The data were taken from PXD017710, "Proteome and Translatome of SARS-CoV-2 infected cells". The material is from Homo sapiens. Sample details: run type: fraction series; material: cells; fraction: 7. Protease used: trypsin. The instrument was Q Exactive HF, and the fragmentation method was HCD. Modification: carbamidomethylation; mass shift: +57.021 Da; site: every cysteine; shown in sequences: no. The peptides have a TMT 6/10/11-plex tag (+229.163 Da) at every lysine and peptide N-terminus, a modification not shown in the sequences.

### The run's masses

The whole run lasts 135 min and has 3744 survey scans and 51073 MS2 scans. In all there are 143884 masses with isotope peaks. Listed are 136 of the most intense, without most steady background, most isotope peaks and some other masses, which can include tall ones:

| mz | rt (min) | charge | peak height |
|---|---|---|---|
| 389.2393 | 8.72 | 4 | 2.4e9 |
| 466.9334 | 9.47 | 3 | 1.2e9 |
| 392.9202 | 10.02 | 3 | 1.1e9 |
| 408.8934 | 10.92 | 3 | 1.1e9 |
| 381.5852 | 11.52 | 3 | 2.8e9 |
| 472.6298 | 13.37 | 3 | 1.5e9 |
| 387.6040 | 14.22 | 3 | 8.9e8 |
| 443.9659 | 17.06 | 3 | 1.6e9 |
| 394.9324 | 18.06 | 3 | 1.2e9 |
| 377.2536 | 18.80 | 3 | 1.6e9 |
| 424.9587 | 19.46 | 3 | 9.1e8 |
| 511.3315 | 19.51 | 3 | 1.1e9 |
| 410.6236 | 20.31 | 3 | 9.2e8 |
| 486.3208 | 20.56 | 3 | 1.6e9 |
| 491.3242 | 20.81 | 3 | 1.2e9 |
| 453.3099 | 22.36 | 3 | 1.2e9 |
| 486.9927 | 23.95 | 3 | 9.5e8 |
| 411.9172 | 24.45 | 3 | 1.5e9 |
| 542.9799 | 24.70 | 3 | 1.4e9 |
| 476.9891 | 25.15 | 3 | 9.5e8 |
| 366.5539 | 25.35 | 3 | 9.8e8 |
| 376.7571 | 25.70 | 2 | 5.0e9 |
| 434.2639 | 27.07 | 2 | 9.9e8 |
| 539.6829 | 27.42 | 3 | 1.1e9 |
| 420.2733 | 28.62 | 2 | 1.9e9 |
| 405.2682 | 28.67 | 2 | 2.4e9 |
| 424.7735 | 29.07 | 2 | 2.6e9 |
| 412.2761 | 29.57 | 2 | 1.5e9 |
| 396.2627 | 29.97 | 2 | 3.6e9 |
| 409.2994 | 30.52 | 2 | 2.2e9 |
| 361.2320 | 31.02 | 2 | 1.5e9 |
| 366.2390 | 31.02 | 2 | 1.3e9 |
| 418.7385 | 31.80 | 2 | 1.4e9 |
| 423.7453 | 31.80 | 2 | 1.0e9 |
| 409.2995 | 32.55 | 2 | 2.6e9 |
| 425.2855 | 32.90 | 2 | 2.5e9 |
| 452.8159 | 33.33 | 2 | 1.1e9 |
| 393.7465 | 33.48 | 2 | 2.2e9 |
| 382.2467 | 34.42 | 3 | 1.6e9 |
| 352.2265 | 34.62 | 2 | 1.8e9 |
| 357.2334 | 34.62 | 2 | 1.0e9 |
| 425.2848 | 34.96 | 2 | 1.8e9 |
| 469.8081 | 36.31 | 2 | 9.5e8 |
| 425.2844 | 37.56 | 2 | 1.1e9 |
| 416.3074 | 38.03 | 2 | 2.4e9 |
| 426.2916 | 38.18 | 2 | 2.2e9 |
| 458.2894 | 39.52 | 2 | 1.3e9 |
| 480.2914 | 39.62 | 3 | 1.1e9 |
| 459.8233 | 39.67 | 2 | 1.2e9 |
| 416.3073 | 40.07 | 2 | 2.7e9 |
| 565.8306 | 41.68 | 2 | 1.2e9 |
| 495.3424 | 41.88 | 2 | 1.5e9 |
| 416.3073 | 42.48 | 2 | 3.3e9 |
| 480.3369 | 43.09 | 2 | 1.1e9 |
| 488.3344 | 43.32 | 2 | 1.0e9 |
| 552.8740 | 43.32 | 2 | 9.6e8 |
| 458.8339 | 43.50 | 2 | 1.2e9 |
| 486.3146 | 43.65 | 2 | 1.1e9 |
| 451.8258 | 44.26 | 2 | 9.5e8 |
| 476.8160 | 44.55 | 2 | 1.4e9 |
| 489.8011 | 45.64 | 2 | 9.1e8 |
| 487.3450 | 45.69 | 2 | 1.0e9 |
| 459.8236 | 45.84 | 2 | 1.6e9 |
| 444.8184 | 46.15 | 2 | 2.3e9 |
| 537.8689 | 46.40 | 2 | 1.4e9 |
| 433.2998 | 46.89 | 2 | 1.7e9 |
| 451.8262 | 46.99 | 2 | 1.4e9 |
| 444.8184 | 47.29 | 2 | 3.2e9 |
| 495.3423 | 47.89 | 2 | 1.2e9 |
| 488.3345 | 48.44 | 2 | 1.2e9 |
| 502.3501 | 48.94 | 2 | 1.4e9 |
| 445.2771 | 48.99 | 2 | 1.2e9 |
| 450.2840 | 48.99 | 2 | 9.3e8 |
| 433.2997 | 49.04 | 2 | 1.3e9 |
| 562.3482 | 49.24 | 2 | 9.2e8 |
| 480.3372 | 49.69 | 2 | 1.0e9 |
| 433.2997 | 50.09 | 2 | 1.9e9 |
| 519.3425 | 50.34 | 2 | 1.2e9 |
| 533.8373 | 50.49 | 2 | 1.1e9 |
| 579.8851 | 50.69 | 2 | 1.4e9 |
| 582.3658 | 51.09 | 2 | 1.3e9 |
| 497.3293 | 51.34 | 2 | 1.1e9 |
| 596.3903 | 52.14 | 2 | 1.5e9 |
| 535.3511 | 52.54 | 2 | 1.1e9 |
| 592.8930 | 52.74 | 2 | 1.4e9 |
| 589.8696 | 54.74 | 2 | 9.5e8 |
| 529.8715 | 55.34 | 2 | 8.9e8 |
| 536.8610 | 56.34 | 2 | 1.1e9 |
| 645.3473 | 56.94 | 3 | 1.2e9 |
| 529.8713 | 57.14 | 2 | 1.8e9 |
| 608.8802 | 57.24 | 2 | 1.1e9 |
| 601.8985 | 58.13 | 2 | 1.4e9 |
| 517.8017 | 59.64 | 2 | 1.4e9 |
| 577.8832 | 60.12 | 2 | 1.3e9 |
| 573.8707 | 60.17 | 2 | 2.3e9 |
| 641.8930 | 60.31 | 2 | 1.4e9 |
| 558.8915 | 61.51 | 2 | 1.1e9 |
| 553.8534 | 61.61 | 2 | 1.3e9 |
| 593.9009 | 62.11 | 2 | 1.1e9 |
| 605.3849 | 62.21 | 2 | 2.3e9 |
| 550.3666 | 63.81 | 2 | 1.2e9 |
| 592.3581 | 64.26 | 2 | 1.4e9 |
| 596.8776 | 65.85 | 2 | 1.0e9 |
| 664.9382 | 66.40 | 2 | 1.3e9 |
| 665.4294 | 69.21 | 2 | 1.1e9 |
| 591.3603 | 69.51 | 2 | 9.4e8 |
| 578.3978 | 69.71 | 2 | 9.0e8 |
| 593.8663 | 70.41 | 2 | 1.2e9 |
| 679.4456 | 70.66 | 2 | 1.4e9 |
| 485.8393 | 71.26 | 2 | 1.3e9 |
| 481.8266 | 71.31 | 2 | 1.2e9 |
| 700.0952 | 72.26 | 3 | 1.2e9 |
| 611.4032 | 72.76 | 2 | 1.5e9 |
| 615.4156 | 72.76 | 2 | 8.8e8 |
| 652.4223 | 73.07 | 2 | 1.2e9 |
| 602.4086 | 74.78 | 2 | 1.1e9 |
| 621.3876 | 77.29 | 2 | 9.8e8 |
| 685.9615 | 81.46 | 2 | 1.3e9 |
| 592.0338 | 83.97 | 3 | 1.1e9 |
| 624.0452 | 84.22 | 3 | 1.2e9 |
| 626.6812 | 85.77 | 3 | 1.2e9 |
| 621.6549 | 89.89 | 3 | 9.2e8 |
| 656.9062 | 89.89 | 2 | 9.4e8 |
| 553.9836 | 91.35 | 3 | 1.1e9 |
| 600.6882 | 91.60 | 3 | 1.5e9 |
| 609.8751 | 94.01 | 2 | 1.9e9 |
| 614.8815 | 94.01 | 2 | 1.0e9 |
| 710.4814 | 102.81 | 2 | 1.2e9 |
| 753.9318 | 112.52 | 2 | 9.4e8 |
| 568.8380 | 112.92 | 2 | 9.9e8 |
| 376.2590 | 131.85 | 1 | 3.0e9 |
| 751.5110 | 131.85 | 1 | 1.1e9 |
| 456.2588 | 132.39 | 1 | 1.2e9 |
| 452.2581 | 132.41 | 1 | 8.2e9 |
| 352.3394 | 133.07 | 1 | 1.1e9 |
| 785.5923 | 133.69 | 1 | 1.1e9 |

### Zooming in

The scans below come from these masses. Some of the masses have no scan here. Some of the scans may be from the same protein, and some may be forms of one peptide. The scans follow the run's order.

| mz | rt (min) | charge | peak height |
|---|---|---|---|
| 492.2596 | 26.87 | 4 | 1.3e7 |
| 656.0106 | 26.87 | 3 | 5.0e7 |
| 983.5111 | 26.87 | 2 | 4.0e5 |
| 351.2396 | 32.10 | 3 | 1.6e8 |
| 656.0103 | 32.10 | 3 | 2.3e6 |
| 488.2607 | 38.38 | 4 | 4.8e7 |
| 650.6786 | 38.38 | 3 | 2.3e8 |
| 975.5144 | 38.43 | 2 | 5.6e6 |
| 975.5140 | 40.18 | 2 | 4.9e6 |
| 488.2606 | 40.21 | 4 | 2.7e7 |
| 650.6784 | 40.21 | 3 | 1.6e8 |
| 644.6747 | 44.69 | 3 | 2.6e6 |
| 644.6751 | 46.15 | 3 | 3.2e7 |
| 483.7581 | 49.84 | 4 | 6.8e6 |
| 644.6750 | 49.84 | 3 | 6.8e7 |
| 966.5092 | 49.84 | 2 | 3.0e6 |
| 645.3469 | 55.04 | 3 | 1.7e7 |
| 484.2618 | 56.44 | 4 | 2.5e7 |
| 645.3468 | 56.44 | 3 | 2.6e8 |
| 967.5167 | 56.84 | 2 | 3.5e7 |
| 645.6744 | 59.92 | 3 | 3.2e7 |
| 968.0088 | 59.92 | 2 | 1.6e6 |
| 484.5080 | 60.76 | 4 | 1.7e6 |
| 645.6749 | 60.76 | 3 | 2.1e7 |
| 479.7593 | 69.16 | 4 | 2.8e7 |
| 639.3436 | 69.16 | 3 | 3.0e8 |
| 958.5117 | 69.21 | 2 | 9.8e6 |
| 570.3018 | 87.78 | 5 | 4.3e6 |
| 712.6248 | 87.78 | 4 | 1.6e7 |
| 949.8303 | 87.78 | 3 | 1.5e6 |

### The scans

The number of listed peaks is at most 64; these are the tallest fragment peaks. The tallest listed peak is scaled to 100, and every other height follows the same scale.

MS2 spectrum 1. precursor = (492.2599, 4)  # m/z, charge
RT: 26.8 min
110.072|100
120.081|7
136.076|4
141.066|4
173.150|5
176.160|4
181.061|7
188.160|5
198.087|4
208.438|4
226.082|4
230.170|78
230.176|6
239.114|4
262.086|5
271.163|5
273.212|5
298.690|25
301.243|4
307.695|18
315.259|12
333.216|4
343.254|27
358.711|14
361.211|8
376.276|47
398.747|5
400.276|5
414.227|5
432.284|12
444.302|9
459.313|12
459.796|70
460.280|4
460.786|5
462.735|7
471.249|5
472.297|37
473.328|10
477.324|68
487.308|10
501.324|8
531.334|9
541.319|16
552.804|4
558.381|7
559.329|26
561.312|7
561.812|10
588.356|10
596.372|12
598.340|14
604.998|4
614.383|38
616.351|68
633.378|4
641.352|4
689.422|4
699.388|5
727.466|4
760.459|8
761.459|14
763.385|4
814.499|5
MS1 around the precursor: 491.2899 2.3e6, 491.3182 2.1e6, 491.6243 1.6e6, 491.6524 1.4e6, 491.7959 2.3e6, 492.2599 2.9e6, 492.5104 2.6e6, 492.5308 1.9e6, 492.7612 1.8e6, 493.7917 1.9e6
Match: LESGM[Oxidation]QNM[Oxidation]SIHTK
Assignment confidence: secure
From: Keratin, type II cytoskeletal 8 (KRT8, P05787) (or a close relative)
Matched peaks: Imm-H (110.072), tag ion (230.170), internal HT (239.114), internal NM[Oxidation] (262.086), y3-H2O^2 (298.690), y3^2 (307.695), a1 (315.259), b1 (343.254), y1 (376.276), y5-H2O^2 (398.747), a2 (444.302), y2-H2O (459.313), b2 (472.297), y2 (477.324), a3 (531.334), b3-H2O (541.319), b3 (559.329), a4 (588.356), y3-H2O (596.372), b4-H2O (598.340), y3 (614.383), b4 (616.351), b5-CH4SO (699.388), y4 (727.466), b5 (763.385), y5 (814.499)

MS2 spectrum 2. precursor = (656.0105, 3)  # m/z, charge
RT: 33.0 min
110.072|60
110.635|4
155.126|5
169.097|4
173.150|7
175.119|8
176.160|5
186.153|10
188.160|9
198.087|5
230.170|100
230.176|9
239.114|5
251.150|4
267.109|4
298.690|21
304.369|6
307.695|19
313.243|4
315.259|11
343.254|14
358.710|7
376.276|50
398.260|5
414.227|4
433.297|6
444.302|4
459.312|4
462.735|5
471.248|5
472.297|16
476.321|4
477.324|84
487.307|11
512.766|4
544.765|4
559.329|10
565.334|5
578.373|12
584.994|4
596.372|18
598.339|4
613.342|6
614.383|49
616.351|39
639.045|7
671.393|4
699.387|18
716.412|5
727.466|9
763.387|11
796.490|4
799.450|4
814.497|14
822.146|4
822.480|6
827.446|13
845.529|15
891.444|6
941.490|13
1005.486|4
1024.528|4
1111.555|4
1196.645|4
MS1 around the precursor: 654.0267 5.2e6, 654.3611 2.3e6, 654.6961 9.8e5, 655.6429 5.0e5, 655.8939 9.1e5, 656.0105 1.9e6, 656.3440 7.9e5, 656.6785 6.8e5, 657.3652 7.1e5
Same neutral mass as scan 1, in a different charge state, but 6 min later. Recurring here: scan 1's b4, b5, y1, y2, y3, y3^2, y4 and y5.
Match: LESGM[Oxidation]QNM[Oxidation]SIHTK
Assignment confidence: secure
From: Keratin, type II cytoskeletal 8 (KRT8, P05787) (or a close relative)
Matched peaks: Imm-H (110.072), tag ion (230.170), internal HT (239.114), internal IH (251.150), y3-H2O^2 (298.690), y3^2 (307.695), a1 (315.259), b1 (343.254), y1 (376.276), a2 (444.302), y2-H2O (459.312), b2 (472.297), y2 (477.324), b3 (559.329), y3-H2O (596.372), b4-H2O (598.339), y3 (614.383), b4 (616.351), b5-CH4SO (699.387), y4 (727.466), b5 (763.387), y5-H2O (796.490), y5 (814.497), b6-CH4SO (827.446), b6 (891.444), b7-CH4SO (941.490), b7 (1005.486)

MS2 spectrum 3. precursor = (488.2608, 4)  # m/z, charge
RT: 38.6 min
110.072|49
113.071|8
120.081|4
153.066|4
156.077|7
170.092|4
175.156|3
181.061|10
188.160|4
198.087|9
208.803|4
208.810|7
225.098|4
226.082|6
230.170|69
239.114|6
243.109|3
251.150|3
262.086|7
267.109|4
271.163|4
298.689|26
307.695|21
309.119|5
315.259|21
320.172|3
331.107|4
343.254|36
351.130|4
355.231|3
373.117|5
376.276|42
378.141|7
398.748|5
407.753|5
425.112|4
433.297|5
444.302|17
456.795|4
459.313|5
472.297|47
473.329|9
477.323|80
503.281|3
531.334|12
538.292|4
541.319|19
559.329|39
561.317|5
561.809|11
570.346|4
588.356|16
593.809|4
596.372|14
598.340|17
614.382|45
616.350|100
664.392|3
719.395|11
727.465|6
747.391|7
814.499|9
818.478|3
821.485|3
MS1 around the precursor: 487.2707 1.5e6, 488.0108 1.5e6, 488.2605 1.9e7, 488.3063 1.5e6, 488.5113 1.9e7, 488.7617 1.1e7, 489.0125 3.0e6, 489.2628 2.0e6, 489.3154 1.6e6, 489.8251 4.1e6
Relative to scan 2, this peptide measures about 16.00 Da lighter. Shared peaks include scan 2's b3, b4, y1, y2, y3, y3^2, y4 and y5. Shifted by that mass: scan 2's b5 to 747.391.
Match: LESGMQNM[Oxidation]SIHTK
Assignment confidence: secure
From: Keratin, type II cytoskeletal 8 (KRT8, P05787) (or a close relative)
Matched peaks: Imm-H (110.072), tag ion (230.170), internal HT (239.114), internal QN (243.109), internal IH (251.150), internal NM[Oxidation] (262.086), y3-H2O^2 (298.689), y3^2 (307.695), a1 (315.259), b1 (343.254), y4-H2O^2 (355.231), y1 (376.276), y5-H2O^2 (398.748), y5^2 (407.753), a2 (444.302), y2-H2O (459.313), b2 (472.297), y2 (477.323), a3 (531.334), y7^2 (538.292), b3-H2O (541.319), b3 (559.329), a4 (588.356), y8-NH3^2 (593.809), y3-H2O (596.372), b4-H2O (598.340), y3 (614.382), b4 (616.350), a5 (719.395), y4 (727.465), b5 (747.391), y5 (814.499)

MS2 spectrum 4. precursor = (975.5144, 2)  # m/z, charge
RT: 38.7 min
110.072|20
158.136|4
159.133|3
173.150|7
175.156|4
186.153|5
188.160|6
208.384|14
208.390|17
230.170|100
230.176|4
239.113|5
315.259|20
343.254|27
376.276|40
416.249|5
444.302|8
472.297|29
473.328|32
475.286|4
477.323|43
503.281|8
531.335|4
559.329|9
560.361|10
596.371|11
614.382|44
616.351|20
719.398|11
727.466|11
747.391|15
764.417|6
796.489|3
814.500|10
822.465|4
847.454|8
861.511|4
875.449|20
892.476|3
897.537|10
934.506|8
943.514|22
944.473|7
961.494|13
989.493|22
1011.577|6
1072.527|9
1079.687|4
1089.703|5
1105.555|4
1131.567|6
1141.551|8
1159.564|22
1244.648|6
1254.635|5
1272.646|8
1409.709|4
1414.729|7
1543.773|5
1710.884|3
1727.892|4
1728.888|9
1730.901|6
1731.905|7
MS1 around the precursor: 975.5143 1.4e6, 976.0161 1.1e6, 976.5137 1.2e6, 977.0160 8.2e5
The same neutral mass as scan 3, in a different charge state and at about the same time. Recurring here: that scan's b3, b4, b5, y1, y2, y3, y4 and y5.
Match: LESGMQNM[Oxidation]SIHTK
Assignment confidence: secure
From: Keratin, type II cytoskeletal 8 (KRT8, P05787) (or a close relative)
Matched peaks: Imm-H (110.072), tag ion (230.170), internal HT (239.113), a1 (315.259), b1 (343.254), y1 (376.276), a2 (444.302), b2 (472.297), y2 (477.323), a3 (531.335), b3 (559.329), y3-H2O (596.371), y3 (614.382), b4 (616.351), a5 (719.398), y4 (727.466), b5 (747.391), y5-H2O (796.489), y5 (814.500), a6 (847.454), b6 (875.449), y6-CH4SO (897.537), parent-CH4SO^2 (943.514), a7 (961.494), b7 (989.493), y7-CH4SO (1011.577), b8-CH4SO (1072.527), b9-CH4SO (1159.564), b10-CH4SO (1272.646), b11-CH4SO (1409.709), y11-CH4SO (1414.729), y12-CH4SO (1543.773)

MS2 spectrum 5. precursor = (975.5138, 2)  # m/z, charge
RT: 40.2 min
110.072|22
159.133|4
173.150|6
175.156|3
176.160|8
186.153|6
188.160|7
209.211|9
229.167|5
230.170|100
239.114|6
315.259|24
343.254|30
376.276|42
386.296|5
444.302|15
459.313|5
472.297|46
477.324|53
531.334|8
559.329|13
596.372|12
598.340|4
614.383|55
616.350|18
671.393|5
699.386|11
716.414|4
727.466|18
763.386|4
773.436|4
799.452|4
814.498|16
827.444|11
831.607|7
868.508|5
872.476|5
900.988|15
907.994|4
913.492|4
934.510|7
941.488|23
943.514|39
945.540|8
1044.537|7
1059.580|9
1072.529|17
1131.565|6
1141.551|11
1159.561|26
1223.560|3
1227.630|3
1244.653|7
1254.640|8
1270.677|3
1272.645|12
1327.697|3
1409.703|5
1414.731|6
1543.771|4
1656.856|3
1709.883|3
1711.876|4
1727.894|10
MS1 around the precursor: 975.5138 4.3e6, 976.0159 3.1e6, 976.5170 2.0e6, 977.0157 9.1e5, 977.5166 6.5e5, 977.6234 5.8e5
Same neutral mass as scan 3, at another charge, but 2 min later. A modification may sit on another residue here, which would move the fragments between the two sites. Shared peaks include that scan's b2, b3, b4, y1, y2, y3, y4 and y5.
Match: LESGM[Oxidation]QNMSIHTK
Assignment confidence: secure
From: Keratin, type II cytoskeletal 8 (KRT8, P05787) (or a close relative)
Matched peaks: Imm-H (110.072), tag ion (230.170), internal HT (239.114), a1 (315.259), b1 (343.254), y1 (376.276), a2 (444.302), y2-H2O (459.313), b2 (472.297), y2 (477.324), a3 (531.334), b3 (559.329), y3-H2O (596.372), b4-H2O (598.340), y3 (614.383), b4 (616.350), b5-CH4SO (699.386), y4 (727.466), b5 (763.386), y5 (814.498), b6-CH4SO (827.444), b7-CH4SO (941.488), parent-CH4SO^2 (943.514), y6 (945.540), y7 (1059.580), b8-CH4SO (1072.529), b9-CH4SO (1159.561), b9 (1223.560), y9-CH4SO (1270.677), b10-CH4SO (1272.645), y10-CH4SO (1327.697), b11-CH4SO (1409.703), y11-CH4SO (1414.731), y12-CH4SO (1543.771)

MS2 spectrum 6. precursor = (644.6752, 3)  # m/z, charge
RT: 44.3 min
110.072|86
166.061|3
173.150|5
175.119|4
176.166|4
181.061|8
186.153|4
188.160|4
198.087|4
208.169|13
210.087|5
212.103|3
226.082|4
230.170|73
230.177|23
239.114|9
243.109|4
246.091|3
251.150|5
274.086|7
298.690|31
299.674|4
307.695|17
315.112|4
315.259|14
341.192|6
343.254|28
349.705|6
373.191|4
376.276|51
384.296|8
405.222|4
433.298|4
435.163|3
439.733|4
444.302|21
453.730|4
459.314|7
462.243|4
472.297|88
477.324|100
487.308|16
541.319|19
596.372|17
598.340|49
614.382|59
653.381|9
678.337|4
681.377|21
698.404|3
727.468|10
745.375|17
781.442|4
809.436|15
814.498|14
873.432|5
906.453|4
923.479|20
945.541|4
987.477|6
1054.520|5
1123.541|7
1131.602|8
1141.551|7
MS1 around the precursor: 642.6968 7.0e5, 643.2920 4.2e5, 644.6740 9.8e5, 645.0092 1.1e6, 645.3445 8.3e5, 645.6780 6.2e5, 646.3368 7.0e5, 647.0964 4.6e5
Against scan 5, the neutral mass is about 18.01 Da lighter. The peaks in common include scan 5's b1, b2, y1, y2, y3, y4, y5 and y6. Moved by the same mass: scan 5's b3 to 541.319, b4 to 598.340, b5 to 745.375.
Match: LES[Dehydrated]GM[Oxidation]QNMSIHTK
Assignment confidence: probable
From: Keratin, type II cytoskeletal 8 (KRT8, P05787) (or a close relative)
Matched peaks: Imm-H (110.072), tag ion (230.170), internal HT (239.114), internal QN (243.109), internal NM (246.091), internal IH (251.150), internal S[Dehydrated]GM[Oxidation] (274.086), y3-H2O^2 (298.690), y3^2 (307.695), a1 (315.259), b1 (343.254), y1 (376.276), a2 (444.302), y2-H2O (459.314), b2 (472.297), y2 (477.324), b3 (541.319), y3-H2O (596.372), b4 (598.340), y3 (614.382), b5-CH4SO (681.377), y4 (727.468), b5 (745.375), b6-CH4SO (809.436), y5 (814.498), b6 (873.432), b7-CH4SO (923.479), y6 (945.541), b7 (987.477), b8-CH4SO (1054.520), b9-CH4SO (1141.551)

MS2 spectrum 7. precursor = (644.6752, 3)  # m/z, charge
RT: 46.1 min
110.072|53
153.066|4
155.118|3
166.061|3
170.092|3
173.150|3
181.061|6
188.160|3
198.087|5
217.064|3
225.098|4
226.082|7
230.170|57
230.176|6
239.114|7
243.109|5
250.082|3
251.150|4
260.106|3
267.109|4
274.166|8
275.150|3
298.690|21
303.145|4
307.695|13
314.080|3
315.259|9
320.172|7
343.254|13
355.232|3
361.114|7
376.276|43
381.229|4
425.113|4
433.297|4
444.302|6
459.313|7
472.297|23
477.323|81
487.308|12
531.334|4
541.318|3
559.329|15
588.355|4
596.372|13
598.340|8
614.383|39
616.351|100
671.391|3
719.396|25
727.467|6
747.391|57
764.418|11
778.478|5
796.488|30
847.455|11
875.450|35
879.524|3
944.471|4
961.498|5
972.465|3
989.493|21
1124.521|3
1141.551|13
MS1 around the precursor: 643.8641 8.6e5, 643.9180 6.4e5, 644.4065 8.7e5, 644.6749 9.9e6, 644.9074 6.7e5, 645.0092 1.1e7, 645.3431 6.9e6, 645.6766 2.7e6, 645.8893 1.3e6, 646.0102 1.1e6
Same precursor as scan 6, but 2 min later. A modification may sit on another residue here, which would move the fragments between the two sites. Shared peaks include scan 6's b1, b2, y1, y2, y3, y3^2 and y4.
Match: LESGMQNM[Oxidation]S[Dehydrated]IHTK
Assignment confidence: probable
From: Keratin, type II cytoskeletal 8 (KRT8, P05787) (or a close relative)
Matched peaks: Imm-H (110.072), internal M[Oxidation]S[Dehydrated] (217.064), tag ion (230.170), internal HT (239.114), internal QN (243.109), internal IH (251.150), internal MQ (260.106), y3-H2O^2 (298.690), y3^2 (307.695), a1 (315.259), internal S[Dehydrated]IH (320.172), b1 (343.254), y4-H2O^2 (355.232), y1 (376.276), a2 (444.302), y2-H2O (459.313), b2 (472.297), y2 (477.323), a3 (531.334), b3-H2O (541.318), b3 (559.329), a4 (588.355), y3-H2O (596.372), b4-H2O (598.340), y3 (614.383), b4 (616.351), a5 (719.396), y4 (727.467), b5 (747.391), y5-H2O (778.478), y5 (796.488), a6 (847.455), b6 (875.450), y6-CH4SO (879.524), a7 (961.498), b7-NH3 (972.465), b7 (989.493), b9-CH4SO (1141.551)

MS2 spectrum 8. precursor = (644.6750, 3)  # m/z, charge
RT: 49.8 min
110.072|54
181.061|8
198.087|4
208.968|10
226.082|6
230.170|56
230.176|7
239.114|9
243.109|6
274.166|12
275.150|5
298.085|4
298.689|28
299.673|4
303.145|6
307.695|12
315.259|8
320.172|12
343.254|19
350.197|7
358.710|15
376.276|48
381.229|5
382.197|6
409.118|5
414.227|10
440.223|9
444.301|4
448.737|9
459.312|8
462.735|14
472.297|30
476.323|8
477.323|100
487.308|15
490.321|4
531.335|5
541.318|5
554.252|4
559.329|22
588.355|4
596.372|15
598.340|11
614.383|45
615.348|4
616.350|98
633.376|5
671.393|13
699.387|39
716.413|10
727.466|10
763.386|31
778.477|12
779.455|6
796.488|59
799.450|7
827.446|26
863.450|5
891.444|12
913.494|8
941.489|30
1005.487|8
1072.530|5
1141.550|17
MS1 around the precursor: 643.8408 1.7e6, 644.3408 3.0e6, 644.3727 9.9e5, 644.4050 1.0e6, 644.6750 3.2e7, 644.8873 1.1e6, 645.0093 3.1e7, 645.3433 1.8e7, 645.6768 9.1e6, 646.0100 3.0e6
Same precursor as scan 6, but 6 min later. A modification may sit on another residue here, which would move the fragments between the two sites. Recurring here: that scan's b1, b2, y1, y2, y3, y3^2 and y4.
Match: LESGM[Oxidation]QNMS[Dehydrated]IHTK
Assignment confidence: probable
From: Keratin, type II cytoskeletal 8 (KRT8, P05787) (or a close relative)
Matched peaks: Imm-H (110.072), tag ion (230.170), internal HT (239.114), internal QN (243.109), y3-H2O^2 (298.689), y3^2 (307.695), a1 (315.259), internal S[Dehydrated]IH (320.172), b1 (343.254), y1 (376.276), a2 (444.301), y2-H2O (459.312), b2 (472.297), y2 (477.323), a3 (531.335), b3-H2O (541.318), b3 (559.329), a4 (588.355), y3-H2O (596.372), b4-H2O (598.340), y3 (614.383), b4 (616.350), b5-CH4SO (699.387), y4 (727.466), b5 (763.386), y5-H2O (778.477), y5-NH3 (779.455), y5 (796.488), b6-CH4SO (827.446), a6 (863.450), b6 (891.444), b7-CH4SO (941.489), b7 (1005.487), b8-CH4SO (1072.530), b9-CH4SO (1141.550)

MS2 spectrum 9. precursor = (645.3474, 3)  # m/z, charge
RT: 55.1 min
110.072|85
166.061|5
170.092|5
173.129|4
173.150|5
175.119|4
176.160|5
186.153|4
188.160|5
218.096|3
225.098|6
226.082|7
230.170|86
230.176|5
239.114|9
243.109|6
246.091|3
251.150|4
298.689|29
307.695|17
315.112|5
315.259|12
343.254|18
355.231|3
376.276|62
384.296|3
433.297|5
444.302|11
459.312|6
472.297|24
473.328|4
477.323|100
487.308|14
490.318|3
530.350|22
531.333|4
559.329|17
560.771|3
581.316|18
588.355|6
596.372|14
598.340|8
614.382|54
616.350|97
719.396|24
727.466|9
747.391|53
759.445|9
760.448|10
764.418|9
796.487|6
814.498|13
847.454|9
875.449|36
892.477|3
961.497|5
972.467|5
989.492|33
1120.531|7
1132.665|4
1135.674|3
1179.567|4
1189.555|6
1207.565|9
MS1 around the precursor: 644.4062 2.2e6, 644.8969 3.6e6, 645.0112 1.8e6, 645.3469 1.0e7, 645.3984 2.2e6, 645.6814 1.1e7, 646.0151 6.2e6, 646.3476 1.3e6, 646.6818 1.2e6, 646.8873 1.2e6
Relative to scan 5, this peptide measures about 15.99 Da lighter. The peaks in common include that scan's b2, b3, b4, y1, y2, y3, y4 and y5. Moved by the same mass: that scan's b5 to 747.391, b9 to 1207.565.
Match: LESGMQNMSIHTK
Assignment confidence: secure
From: Keratin, type II cytoskeletal 8 (KRT8, P05787) (or a close relative)
Matched peaks: Imm-H (110.072), internal NM-CO (218.096), tag ion (230.170), internal HT (239.114), internal QN (243.109), internal NM (246.091), internal IH (251.150), y3-H2O^2 (298.689), y3^2 (307.695), a1 (315.259), b1 (343.254), y4-H2O^2 (355.231), y1 (376.276), a2 (444.302), y2-H2O (459.312), b2 (472.297), y2 (477.323), a3 (531.333), b3 (559.329), a4 (588.355), y3-H2O (596.372), b4-H2O (598.340), y3 (614.382), b4 (616.350), a5 (719.396), y4 (727.466), b5 (747.391), y5-H2O (796.487), y5 (814.498), a6 (847.454), b6 (875.449), a7 (961.497), b7-NH3 (972.467), b7 (989.492), b8 (1120.531), a9 (1179.567), b9-H2O (1189.555), b9 (1207.565)

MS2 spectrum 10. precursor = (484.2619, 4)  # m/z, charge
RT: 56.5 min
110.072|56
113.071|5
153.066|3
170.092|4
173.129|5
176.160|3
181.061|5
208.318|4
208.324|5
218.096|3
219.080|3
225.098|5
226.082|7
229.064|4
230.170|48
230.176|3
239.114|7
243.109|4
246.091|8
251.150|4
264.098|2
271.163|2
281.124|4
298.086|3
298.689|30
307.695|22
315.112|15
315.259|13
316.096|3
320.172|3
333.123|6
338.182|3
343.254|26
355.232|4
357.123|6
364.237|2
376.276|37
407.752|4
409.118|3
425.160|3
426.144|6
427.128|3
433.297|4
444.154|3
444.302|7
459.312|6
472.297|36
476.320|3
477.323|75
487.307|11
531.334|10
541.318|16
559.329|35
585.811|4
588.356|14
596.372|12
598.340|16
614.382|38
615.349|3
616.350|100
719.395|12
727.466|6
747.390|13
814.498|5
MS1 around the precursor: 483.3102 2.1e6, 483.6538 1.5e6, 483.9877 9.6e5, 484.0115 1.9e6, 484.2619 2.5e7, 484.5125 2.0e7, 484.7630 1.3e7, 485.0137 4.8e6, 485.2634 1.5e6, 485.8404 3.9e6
Same neutral mass as scan 9, at another charge. The peaks in common include that scan's b4, b5, y1, y2, y3, y3^2, y4 and y5.
Match: LESGMQNMSIHTK
Assignment confidence: secure
From: Keratin, type II cytoskeletal 8 (KRT8, P05787) (or a close relative)
Matched peaks: Imm-H (110.072), internal NM-CO (218.096), internal MS (219.080), tag ion (230.170), internal HT (239.114), internal QN (243.109), internal NM (246.091), internal IH (251.150), y3-H2O^2 (298.689), y3^2 (307.695), internal NMS-H2O (315.112), a1 (315.259), internal SIH-H2O (320.172), internal NMS (333.123), internal SIH (338.182), b1 (343.254), y4-H2O^2 (355.232), y4^2 (364.237), y1 (376.276), y5^2 (407.752), a2 (444.302), y2-H2O (459.312), b2 (472.297), y2 (477.323), a3 (531.334), b3-H2O (541.318), b3 (559.329), y8-NH3^2 (585.811), a4 (588.356), y3-H2O (596.372), b4-H2O (598.340), y3 (614.382), b4 (616.350), a5 (719.395), y4 (727.466), b5 (747.390), y5 (814.498)

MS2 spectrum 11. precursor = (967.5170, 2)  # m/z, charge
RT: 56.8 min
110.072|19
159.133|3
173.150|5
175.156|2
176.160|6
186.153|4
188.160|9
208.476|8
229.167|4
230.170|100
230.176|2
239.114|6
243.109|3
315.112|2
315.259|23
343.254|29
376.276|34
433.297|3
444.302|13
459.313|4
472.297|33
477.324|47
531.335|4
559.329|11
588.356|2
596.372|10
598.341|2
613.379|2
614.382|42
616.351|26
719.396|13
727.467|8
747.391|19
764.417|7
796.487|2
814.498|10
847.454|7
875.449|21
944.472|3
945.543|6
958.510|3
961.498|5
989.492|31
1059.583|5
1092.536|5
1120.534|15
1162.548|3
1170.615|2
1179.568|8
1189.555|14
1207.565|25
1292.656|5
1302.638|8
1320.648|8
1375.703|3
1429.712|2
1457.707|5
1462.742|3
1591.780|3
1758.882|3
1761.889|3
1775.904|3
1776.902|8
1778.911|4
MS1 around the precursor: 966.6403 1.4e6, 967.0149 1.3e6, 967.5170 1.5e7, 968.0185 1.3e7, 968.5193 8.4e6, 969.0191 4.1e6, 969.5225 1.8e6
Same neutral mass as scan 9, in a different charge state, but 2 min later. The peaks in common include scan 9's b7, b8, b9, y1, y2, y3, y4 and y5.
Match: LESGMQNMSIHTK
Assignment confidence: secure
From: Keratin, type II cytoskeletal 8 (KRT8, P05787) (or a close relative)
Matched peaks: Imm-H (110.072), tag ion (230.170), internal HT (239.114), internal QN (243.109), a1 (315.259), b1 (343.254), y1 (376.276), a2 (444.302), y2-H2O (459.313), b2 (472.297), y2 (477.324), a3 (531.335), b3 (559.329), a4 (588.356), y3-H2O (596.372), b4-H2O (598.341), y3 (614.382), b4 (616.351), a5 (719.396), y4 (727.467), b5 (747.391), y5-H2O (796.487), y5 (814.498), a6 (847.454), b6 (875.449), y6 (945.543), parent-H2O^2 (958.510), a7 (961.498), b7 (989.492), y7 (1059.583), a8 (1092.536), b8 (1120.534), y8-NH3 (1170.615), a9 (1179.568), b9-H2O (1189.555), b9 (1207.565), a10 (1292.656), b10-H2O (1302.638), b10 (1320.648), y10 (1375.703), a11 (1429.712), b11 (1457.707), y11 (1462.742), y12 (1591.780)

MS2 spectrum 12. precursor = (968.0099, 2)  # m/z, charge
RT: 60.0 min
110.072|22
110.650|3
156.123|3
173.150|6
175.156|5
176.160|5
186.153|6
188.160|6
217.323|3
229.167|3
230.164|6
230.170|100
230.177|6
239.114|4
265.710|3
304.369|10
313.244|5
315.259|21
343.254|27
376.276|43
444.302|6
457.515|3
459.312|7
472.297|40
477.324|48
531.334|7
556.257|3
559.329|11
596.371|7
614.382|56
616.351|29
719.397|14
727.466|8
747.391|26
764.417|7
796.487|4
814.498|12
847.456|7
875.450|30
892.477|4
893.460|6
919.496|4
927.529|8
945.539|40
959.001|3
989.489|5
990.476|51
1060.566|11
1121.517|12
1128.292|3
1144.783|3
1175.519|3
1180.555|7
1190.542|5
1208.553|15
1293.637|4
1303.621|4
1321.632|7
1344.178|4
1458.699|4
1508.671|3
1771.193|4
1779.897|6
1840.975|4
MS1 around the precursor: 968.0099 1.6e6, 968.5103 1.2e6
Compared with scan 9, the neutral mass is about 0.98 Da heavier. Shared peaks include that scan's b4, b5, b6, y1, y2, y3, y4 and y5. Shifted by that mass: scan 9's b7 to 990.476, b8 to 1121.517, b9 to 1208.553.
Match: LESGMQN[Deamidated]MSIHTK
Assignment confidence: secure
From: Keratin, type II cytoskeletal 8 (KRT8, P05787) (or a close relative)
Matched peaks: Imm-H (110.072), tag ion (230.170), internal HT (239.114), a1 (315.259), b1 (343.254), y1 (376.276), a2 (444.302), y2-H2O (459.312), b2 (472.297), y2 (477.324), a3 (531.334), b3 (559.329), y3-H2O (596.371), y3 (614.382), b4 (616.351), a5 (719.397), y4 (727.466), b5 (747.391), y5-H2O (796.487), y5 (814.498), a6 (847.456), b6 (875.450), y6-H2O (927.529), y6 (945.539), parent-H2O^2 (959.001), b7 (990.476), y7 (1060.566), b8 (1121.517), a9 (1180.555), b9-H2O (1190.542), b9 (1208.553), a10 (1293.637), b10-H2O (1303.621), b10 (1321.632), b11 (1458.699)

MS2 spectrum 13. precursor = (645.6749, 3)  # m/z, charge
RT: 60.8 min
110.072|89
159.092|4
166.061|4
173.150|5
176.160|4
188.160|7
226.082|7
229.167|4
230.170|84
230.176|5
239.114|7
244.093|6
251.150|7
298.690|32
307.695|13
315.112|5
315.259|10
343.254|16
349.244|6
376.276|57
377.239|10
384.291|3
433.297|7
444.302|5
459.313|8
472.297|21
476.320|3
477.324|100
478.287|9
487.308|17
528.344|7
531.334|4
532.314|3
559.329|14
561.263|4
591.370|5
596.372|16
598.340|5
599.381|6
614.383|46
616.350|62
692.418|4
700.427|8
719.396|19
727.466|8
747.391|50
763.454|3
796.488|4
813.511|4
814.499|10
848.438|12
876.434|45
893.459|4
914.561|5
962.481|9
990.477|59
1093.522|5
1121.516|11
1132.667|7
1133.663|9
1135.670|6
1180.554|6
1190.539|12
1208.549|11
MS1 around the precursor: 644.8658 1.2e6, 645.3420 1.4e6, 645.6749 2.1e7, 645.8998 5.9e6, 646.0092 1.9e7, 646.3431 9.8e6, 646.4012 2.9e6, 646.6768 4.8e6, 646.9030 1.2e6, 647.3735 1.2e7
Same neutral mass as scan 12, in a different charge state. A modification may sit on another residue here, which would move the fragments between the two sites. The peaks in common include scan 12's b7, b8, b9, y1, y2, y3, y4 and y5.
Match: LESGMQ[Deamidated]NMSIHTK
Assignment confidence: probable
Next best: LESGMQN[Deamidated]MSIHTK [outside chance]
From: Keratin, type II cytoskeletal 8 (KRT8, P05787) (or a close relative)
Matched peaks for the leading candidate: Imm-H (110.072), tag ion (230.170), internal HT (239.114), internal Q[Deamidated]N (244.093), internal IH (251.150), y3-H2O^2 (298.690), y3^2 (307.695), a1 (315.259), b1 (343.254), y1 (376.276), a2 (444.302), y2-H2O (459.313), b2 (472.297), y2 (477.324), a3 (531.334), b3 (559.329), y3-H2O (596.372), b4-H2O (598.340), y3 (614.383), b4 (616.350), a5 (719.396), y4 (727.466), b5 (747.391), y5-H2O (796.488), y5 (814.499), a6 (848.438), b6 (876.434), a7 (962.481), b7 (990.477), a8 (1093.522), b8 (1121.516), a9 (1180.554), b9-H2O (1190.539), b9 (1208.549)

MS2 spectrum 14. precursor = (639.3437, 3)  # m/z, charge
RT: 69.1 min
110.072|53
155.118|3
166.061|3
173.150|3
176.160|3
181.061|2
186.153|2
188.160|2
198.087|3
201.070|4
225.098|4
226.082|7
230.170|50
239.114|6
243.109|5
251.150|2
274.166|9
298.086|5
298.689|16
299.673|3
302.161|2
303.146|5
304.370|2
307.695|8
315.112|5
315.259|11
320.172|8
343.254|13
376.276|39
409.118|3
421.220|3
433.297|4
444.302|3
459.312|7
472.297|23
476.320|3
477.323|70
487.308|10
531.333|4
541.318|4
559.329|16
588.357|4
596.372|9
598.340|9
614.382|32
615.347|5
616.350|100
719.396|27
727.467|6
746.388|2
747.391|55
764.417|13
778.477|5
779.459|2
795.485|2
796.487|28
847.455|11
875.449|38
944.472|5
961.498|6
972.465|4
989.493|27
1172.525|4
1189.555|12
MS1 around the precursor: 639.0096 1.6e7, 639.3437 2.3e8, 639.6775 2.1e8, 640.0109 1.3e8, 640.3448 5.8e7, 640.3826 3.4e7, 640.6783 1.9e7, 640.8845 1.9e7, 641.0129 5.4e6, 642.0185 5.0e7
Relative to scan 8, this peptide measures about 15.99 Da lighter. Shared peaks include scan 8's b3, b4, y1, y2, y3, y3^2, y4 and y5. Shifted by that mass: that scan's b5 to 747.391, b6 to 875.449, b7 to 989.493.
Match: LESGMQNMS[Dehydrated]IHTK
Assignment confidence: probable
From: Keratin, type II cytoskeletal 8 (KRT8, P05787) (or a close relative)
Matched peaks: Imm-H (110.072), internal MS[Dehydrated] (201.070), tag ion (230.170), internal HT (239.114), internal QN (243.109), internal IH (251.150), y3-H2O^2 (298.689), internal S[Dehydrated]IH-H2O (302.161), y3^2 (307.695), internal NMS[Dehydrated] (315.112), a1 (315.259), internal S[Dehydrated]IH (320.172), b1 (343.254), y1 (376.276), internal S[Dehydrated]IHT (421.220), a2 (444.302), y2-H2O (459.312), b2 (472.297), y2 (477.323), a3 (531.333), b3-H2O (541.318), b3 (559.329), a4 (588.357), y3-H2O (596.372), b4-H2O (598.340), y3 (614.382), b4 (616.350), a5 (719.396), y4 (727.467), b5 (747.391), y5-H2O (778.477), y5-NH3 (779.459), y5 (796.487), a6 (847.455), b6 (875.449), a7 (961.498), b7-NH3 (972.465), b7 (989.493), b9-NH3 (1172.525), b9 (1189.555)

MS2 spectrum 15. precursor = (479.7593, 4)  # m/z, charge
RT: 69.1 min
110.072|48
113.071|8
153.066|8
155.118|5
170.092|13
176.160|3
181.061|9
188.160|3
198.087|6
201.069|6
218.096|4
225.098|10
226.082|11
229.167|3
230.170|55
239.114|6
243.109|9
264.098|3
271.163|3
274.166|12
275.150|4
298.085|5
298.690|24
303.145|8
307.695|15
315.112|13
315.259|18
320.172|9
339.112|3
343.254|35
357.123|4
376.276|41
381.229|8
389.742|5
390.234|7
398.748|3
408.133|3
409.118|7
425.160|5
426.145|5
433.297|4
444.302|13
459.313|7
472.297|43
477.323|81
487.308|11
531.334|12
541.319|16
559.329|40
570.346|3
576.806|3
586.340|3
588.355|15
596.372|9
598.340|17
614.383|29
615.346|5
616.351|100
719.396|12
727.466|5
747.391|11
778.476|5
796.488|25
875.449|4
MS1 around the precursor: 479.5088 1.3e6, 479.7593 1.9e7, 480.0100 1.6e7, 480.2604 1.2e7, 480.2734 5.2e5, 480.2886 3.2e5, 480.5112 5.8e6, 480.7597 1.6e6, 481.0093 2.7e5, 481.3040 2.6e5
Same neutral mass as scan 14, at another charge and at about the same time. Shared peaks include scan 14's b5, b6, y1, y2, y3, y3^2, y4 and y5.
Match: LESGMQNMS[Dehydrated]IHTK
Assignment confidence: probable
From: Keratin, type II cytoskeletal 8 (KRT8, P05787) (or a close relative)
Matched peaks: Imm-H (110.072), internal MS[Dehydrated] (201.069), tag ion (230.170), internal HT (239.114), internal QN (243.109), y3-H2O^2 (298.690), y3^2 (307.695), internal NMS[Dehydrated] (315.112), a1 (315.259), internal S[Dehydrated]IH (320.172), b1 (343.254), y1 (376.276), y5-H2O^2 (389.742), y5-NH3^2 (390.234), y5^2 (398.748), a2 (444.302), y2-H2O (459.313), b2 (472.297), y2 (477.323), a3 (531.334), b3-H2O (541.319), b3 (559.329), y8-NH3^2 (576.806), a4 (588.355), y3-H2O (596.372), b4-H2O (598.340), y3 (614.383), b4 (616.351), a5 (719.396), y4 (727.466), b5 (747.391), y5-H2O (778.476), y5 (796.488), b6 (875.449)

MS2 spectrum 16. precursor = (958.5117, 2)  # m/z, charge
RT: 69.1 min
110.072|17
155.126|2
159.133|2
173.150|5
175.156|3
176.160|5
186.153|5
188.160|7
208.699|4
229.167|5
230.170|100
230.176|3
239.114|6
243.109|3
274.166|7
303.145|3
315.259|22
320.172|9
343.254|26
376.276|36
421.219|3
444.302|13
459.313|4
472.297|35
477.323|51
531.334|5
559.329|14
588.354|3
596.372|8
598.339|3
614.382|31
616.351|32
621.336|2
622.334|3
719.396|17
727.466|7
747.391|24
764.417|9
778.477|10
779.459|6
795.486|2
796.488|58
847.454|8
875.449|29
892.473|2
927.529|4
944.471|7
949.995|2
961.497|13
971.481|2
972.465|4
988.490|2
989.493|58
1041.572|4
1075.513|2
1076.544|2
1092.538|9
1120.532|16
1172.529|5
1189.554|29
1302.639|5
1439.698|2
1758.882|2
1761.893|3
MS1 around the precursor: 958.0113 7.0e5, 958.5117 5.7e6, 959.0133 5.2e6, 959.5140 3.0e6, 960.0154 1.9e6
The same neutral mass as scan 14, in a different charge state and at about the same time. Recurring here: that scan's b6, b7, b9, y1, y2, y3, y4 and y5.
Match: LESGMQNMS[Dehydrated]IHTK
Assignment confidence: probable
From: Keratin, type II cytoskeletal 8 (KRT8, P05787) (or a close relative)
Matched peaks: Imm-H (110.072), tag ion (230.170), internal HT (239.114), internal QN (243.109), a1 (315.259), internal S[Dehydrated]IH (320.172), b1 (343.254), y1 (376.276), internal S[Dehydrated]IHT (421.219), a2 (444.302), y2-H2O (459.313), b2 (472.297), y2 (477.323), a3 (531.334), b3 (559.329), a4 (588.354), y3-H2O (596.372), b4-H2O (598.339), y3 (614.382), b4 (616.351), a5 (719.396), y4 (727.466), b5 (747.391), y5-H2O (778.477), y5-NH3 (779.459), y5 (796.488), a6 (847.454), b6 (875.449), y6 (927.529), parent-NH3^2 (949.995), a7 (961.497), b7-H2O (971.481), b7-NH3 (972.465), b7 (989.493), y7 (1041.572), a8 (1092.538), b8 (1120.532), b9-NH3 (1172.529), b9 (1189.554), b10 (1302.639), b11 (1439.698)

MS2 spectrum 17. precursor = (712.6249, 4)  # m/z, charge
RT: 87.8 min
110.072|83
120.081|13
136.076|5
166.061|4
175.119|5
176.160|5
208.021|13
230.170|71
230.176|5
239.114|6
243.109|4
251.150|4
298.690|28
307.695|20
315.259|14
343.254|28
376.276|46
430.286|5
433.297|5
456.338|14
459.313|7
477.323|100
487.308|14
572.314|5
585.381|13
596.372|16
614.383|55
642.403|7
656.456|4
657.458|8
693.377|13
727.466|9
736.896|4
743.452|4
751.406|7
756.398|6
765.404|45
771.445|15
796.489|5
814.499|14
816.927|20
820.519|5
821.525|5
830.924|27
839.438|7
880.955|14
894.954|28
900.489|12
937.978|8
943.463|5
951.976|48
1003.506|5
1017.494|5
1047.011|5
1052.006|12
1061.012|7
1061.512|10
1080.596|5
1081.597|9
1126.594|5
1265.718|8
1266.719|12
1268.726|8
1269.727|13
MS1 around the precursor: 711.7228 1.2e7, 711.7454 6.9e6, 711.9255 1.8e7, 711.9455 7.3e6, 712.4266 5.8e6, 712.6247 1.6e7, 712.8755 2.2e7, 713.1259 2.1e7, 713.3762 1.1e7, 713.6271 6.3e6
Against scan 9, the neutral mass is about 913.45 Da heavier. Shared peaks include that scan's b1, y1, y2, y3, y3^2, y4 and y5.
Match: LLEGEESRLESGMQNMSIHTK
Assignment confidence: secure
From: Keratin, type II cytoskeletal 8 (KRT8, P05787) (or a close relative)
Matched peaks: Imm-H (110.072), tag ion (230.170), internal HT (239.114), internal QN (243.109), internal IH (251.150), y3-H2O^2 (298.690), y3^2 (307.695), a1 (315.259), b1 (343.254), y1 (376.276), b2 (456.338), y2-H2O (459.313), y2 (477.323), b8^2 (572.314), b3 (585.381), y3-H2O (596.372), y3 (614.383), b4 (642.403), b10^2 (693.377), y4 (727.466), b11^2 (736.896), a5 (743.452), b12-H2O^2 (756.398), b12^2 (765.404), b5 (771.445), y5-H2O (796.489), y5 (814.499), b13^2 (830.924), b14^2 (894.954), b6 (900.489), b15-NH3^2 (943.463), b15^2 (951.976), b16^2 (1017.494), b17-H2O^2 (1052.006), b17^2 (1061.012), b17^2+i (1061.512), b8-NH3 (1126.594)

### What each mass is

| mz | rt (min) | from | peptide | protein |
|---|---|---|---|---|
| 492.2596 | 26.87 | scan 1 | LESGM[Oxidation]QNM[Oxidation]SIHTK | KRT8 (or a close relative) |
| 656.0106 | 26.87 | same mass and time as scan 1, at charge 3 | LESGM[Oxidation]QNM[Oxidation]SIHTK | KRT8 (or a close relative) |
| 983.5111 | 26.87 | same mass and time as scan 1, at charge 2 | LESGM[Oxidation]QNM[Oxidation]SIHTK | KRT8 (or a close relative) |
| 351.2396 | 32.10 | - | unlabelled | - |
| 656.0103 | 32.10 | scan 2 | LESGM[Oxidation]QNM[Oxidation]SIHTK | KRT8 (or a close relative) |
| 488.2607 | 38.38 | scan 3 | LESGMQNM[Oxidation]SIHTK | KRT8 (or a close relative) |
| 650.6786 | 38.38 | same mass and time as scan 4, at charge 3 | LESGMQNM[Oxidation]SIHTK | KRT8 (or a close relative) |
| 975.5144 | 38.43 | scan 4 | LESGMQNM[Oxidation]SIHTK | KRT8 (or a close relative) |
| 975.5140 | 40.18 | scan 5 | LESGM[Oxidation]QNMSIHTK | KRT8 (or a close relative) |
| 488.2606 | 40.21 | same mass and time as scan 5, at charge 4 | LESGM[Oxidation]QNMSIHTK | KRT8 (or a close relative) |
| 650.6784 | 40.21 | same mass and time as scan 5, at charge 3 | LESGM[Oxidation]QNMSIHTK | KRT8 (or a close relative) |
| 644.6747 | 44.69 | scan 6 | LES[Dehydrated]GM[Oxidation]QNMSIHTK | KRT8 (or a close relative) |
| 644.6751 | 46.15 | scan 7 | LESGMQNM[Oxidation]S[Dehydrated]IHTK | KRT8 (or a close relative) |
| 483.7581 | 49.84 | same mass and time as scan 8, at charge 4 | LESGM[Oxidation]QNMS[Dehydrated]IHTK | KRT8 (or a close relative) |
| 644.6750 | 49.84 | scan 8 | LESGM[Oxidation]QNMS[Dehydrated]IHTK | KRT8 (or a close relative) |
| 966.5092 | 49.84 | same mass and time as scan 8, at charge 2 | LESGM[Oxidation]QNMS[Dehydrated]IHTK | KRT8 (or a close relative) |
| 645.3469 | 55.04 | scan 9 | LESGMQNMSIHTK | KRT8 (or a close relative) |
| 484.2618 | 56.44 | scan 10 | LESGMQNMSIHTK | KRT8 (or a close relative) |
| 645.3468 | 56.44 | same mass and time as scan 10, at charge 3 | LESGMQNMSIHTK | KRT8 (or a close relative) |
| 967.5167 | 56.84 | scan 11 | LESGMQNMSIHTK | KRT8 (or a close relative) |
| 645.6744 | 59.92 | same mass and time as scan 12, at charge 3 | LESGMQN[Deamidated]MSIHTK | KRT8 (or a close relative) |
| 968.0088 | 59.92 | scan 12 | LESGMQN[Deamidated]MSIHTK | KRT8 (or a close relative) |
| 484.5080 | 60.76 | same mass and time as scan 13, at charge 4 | LESGMQ[Deamidated]NMSIHTK (site uncertain) | KRT8 (or a close relative) |
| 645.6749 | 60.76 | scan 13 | LESGMQ[Deamidated]NMSIHTK (site uncertain) | KRT8 (or a close relative) |
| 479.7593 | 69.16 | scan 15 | LESGMQNMS[Dehydrated]IHTK | KRT8 (or a close relative) |
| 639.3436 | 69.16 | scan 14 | LESGMQNMS[Dehydrated]IHTK | KRT8 (or a close relative) |
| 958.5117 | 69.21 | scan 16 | LESGMQNMS[Dehydrated]IHTK | KRT8 (or a close relative) |
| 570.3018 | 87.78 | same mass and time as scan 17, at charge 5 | LLEGEESRLESGMQNMSIHTK | KRT8 (or a close relative) |
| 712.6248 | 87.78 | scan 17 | LLEGEESRLESGMQNMSIHTK | KRT8 (or a close relative) |
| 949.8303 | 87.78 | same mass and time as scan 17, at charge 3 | LLEGEESRLESGMQNMSIHTK | KRT8 (or a close relative) |

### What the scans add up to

- Scans 1, 2, 3, 4, 5, 6, 7, 8, 9, 10, 11, 12, 13, 14, 15, 16 and 17: 2 peptides of Keratin, type II cytoskeletal 8 (KRT8, P05787). These scans cover residues 394-414 of its 483 residues.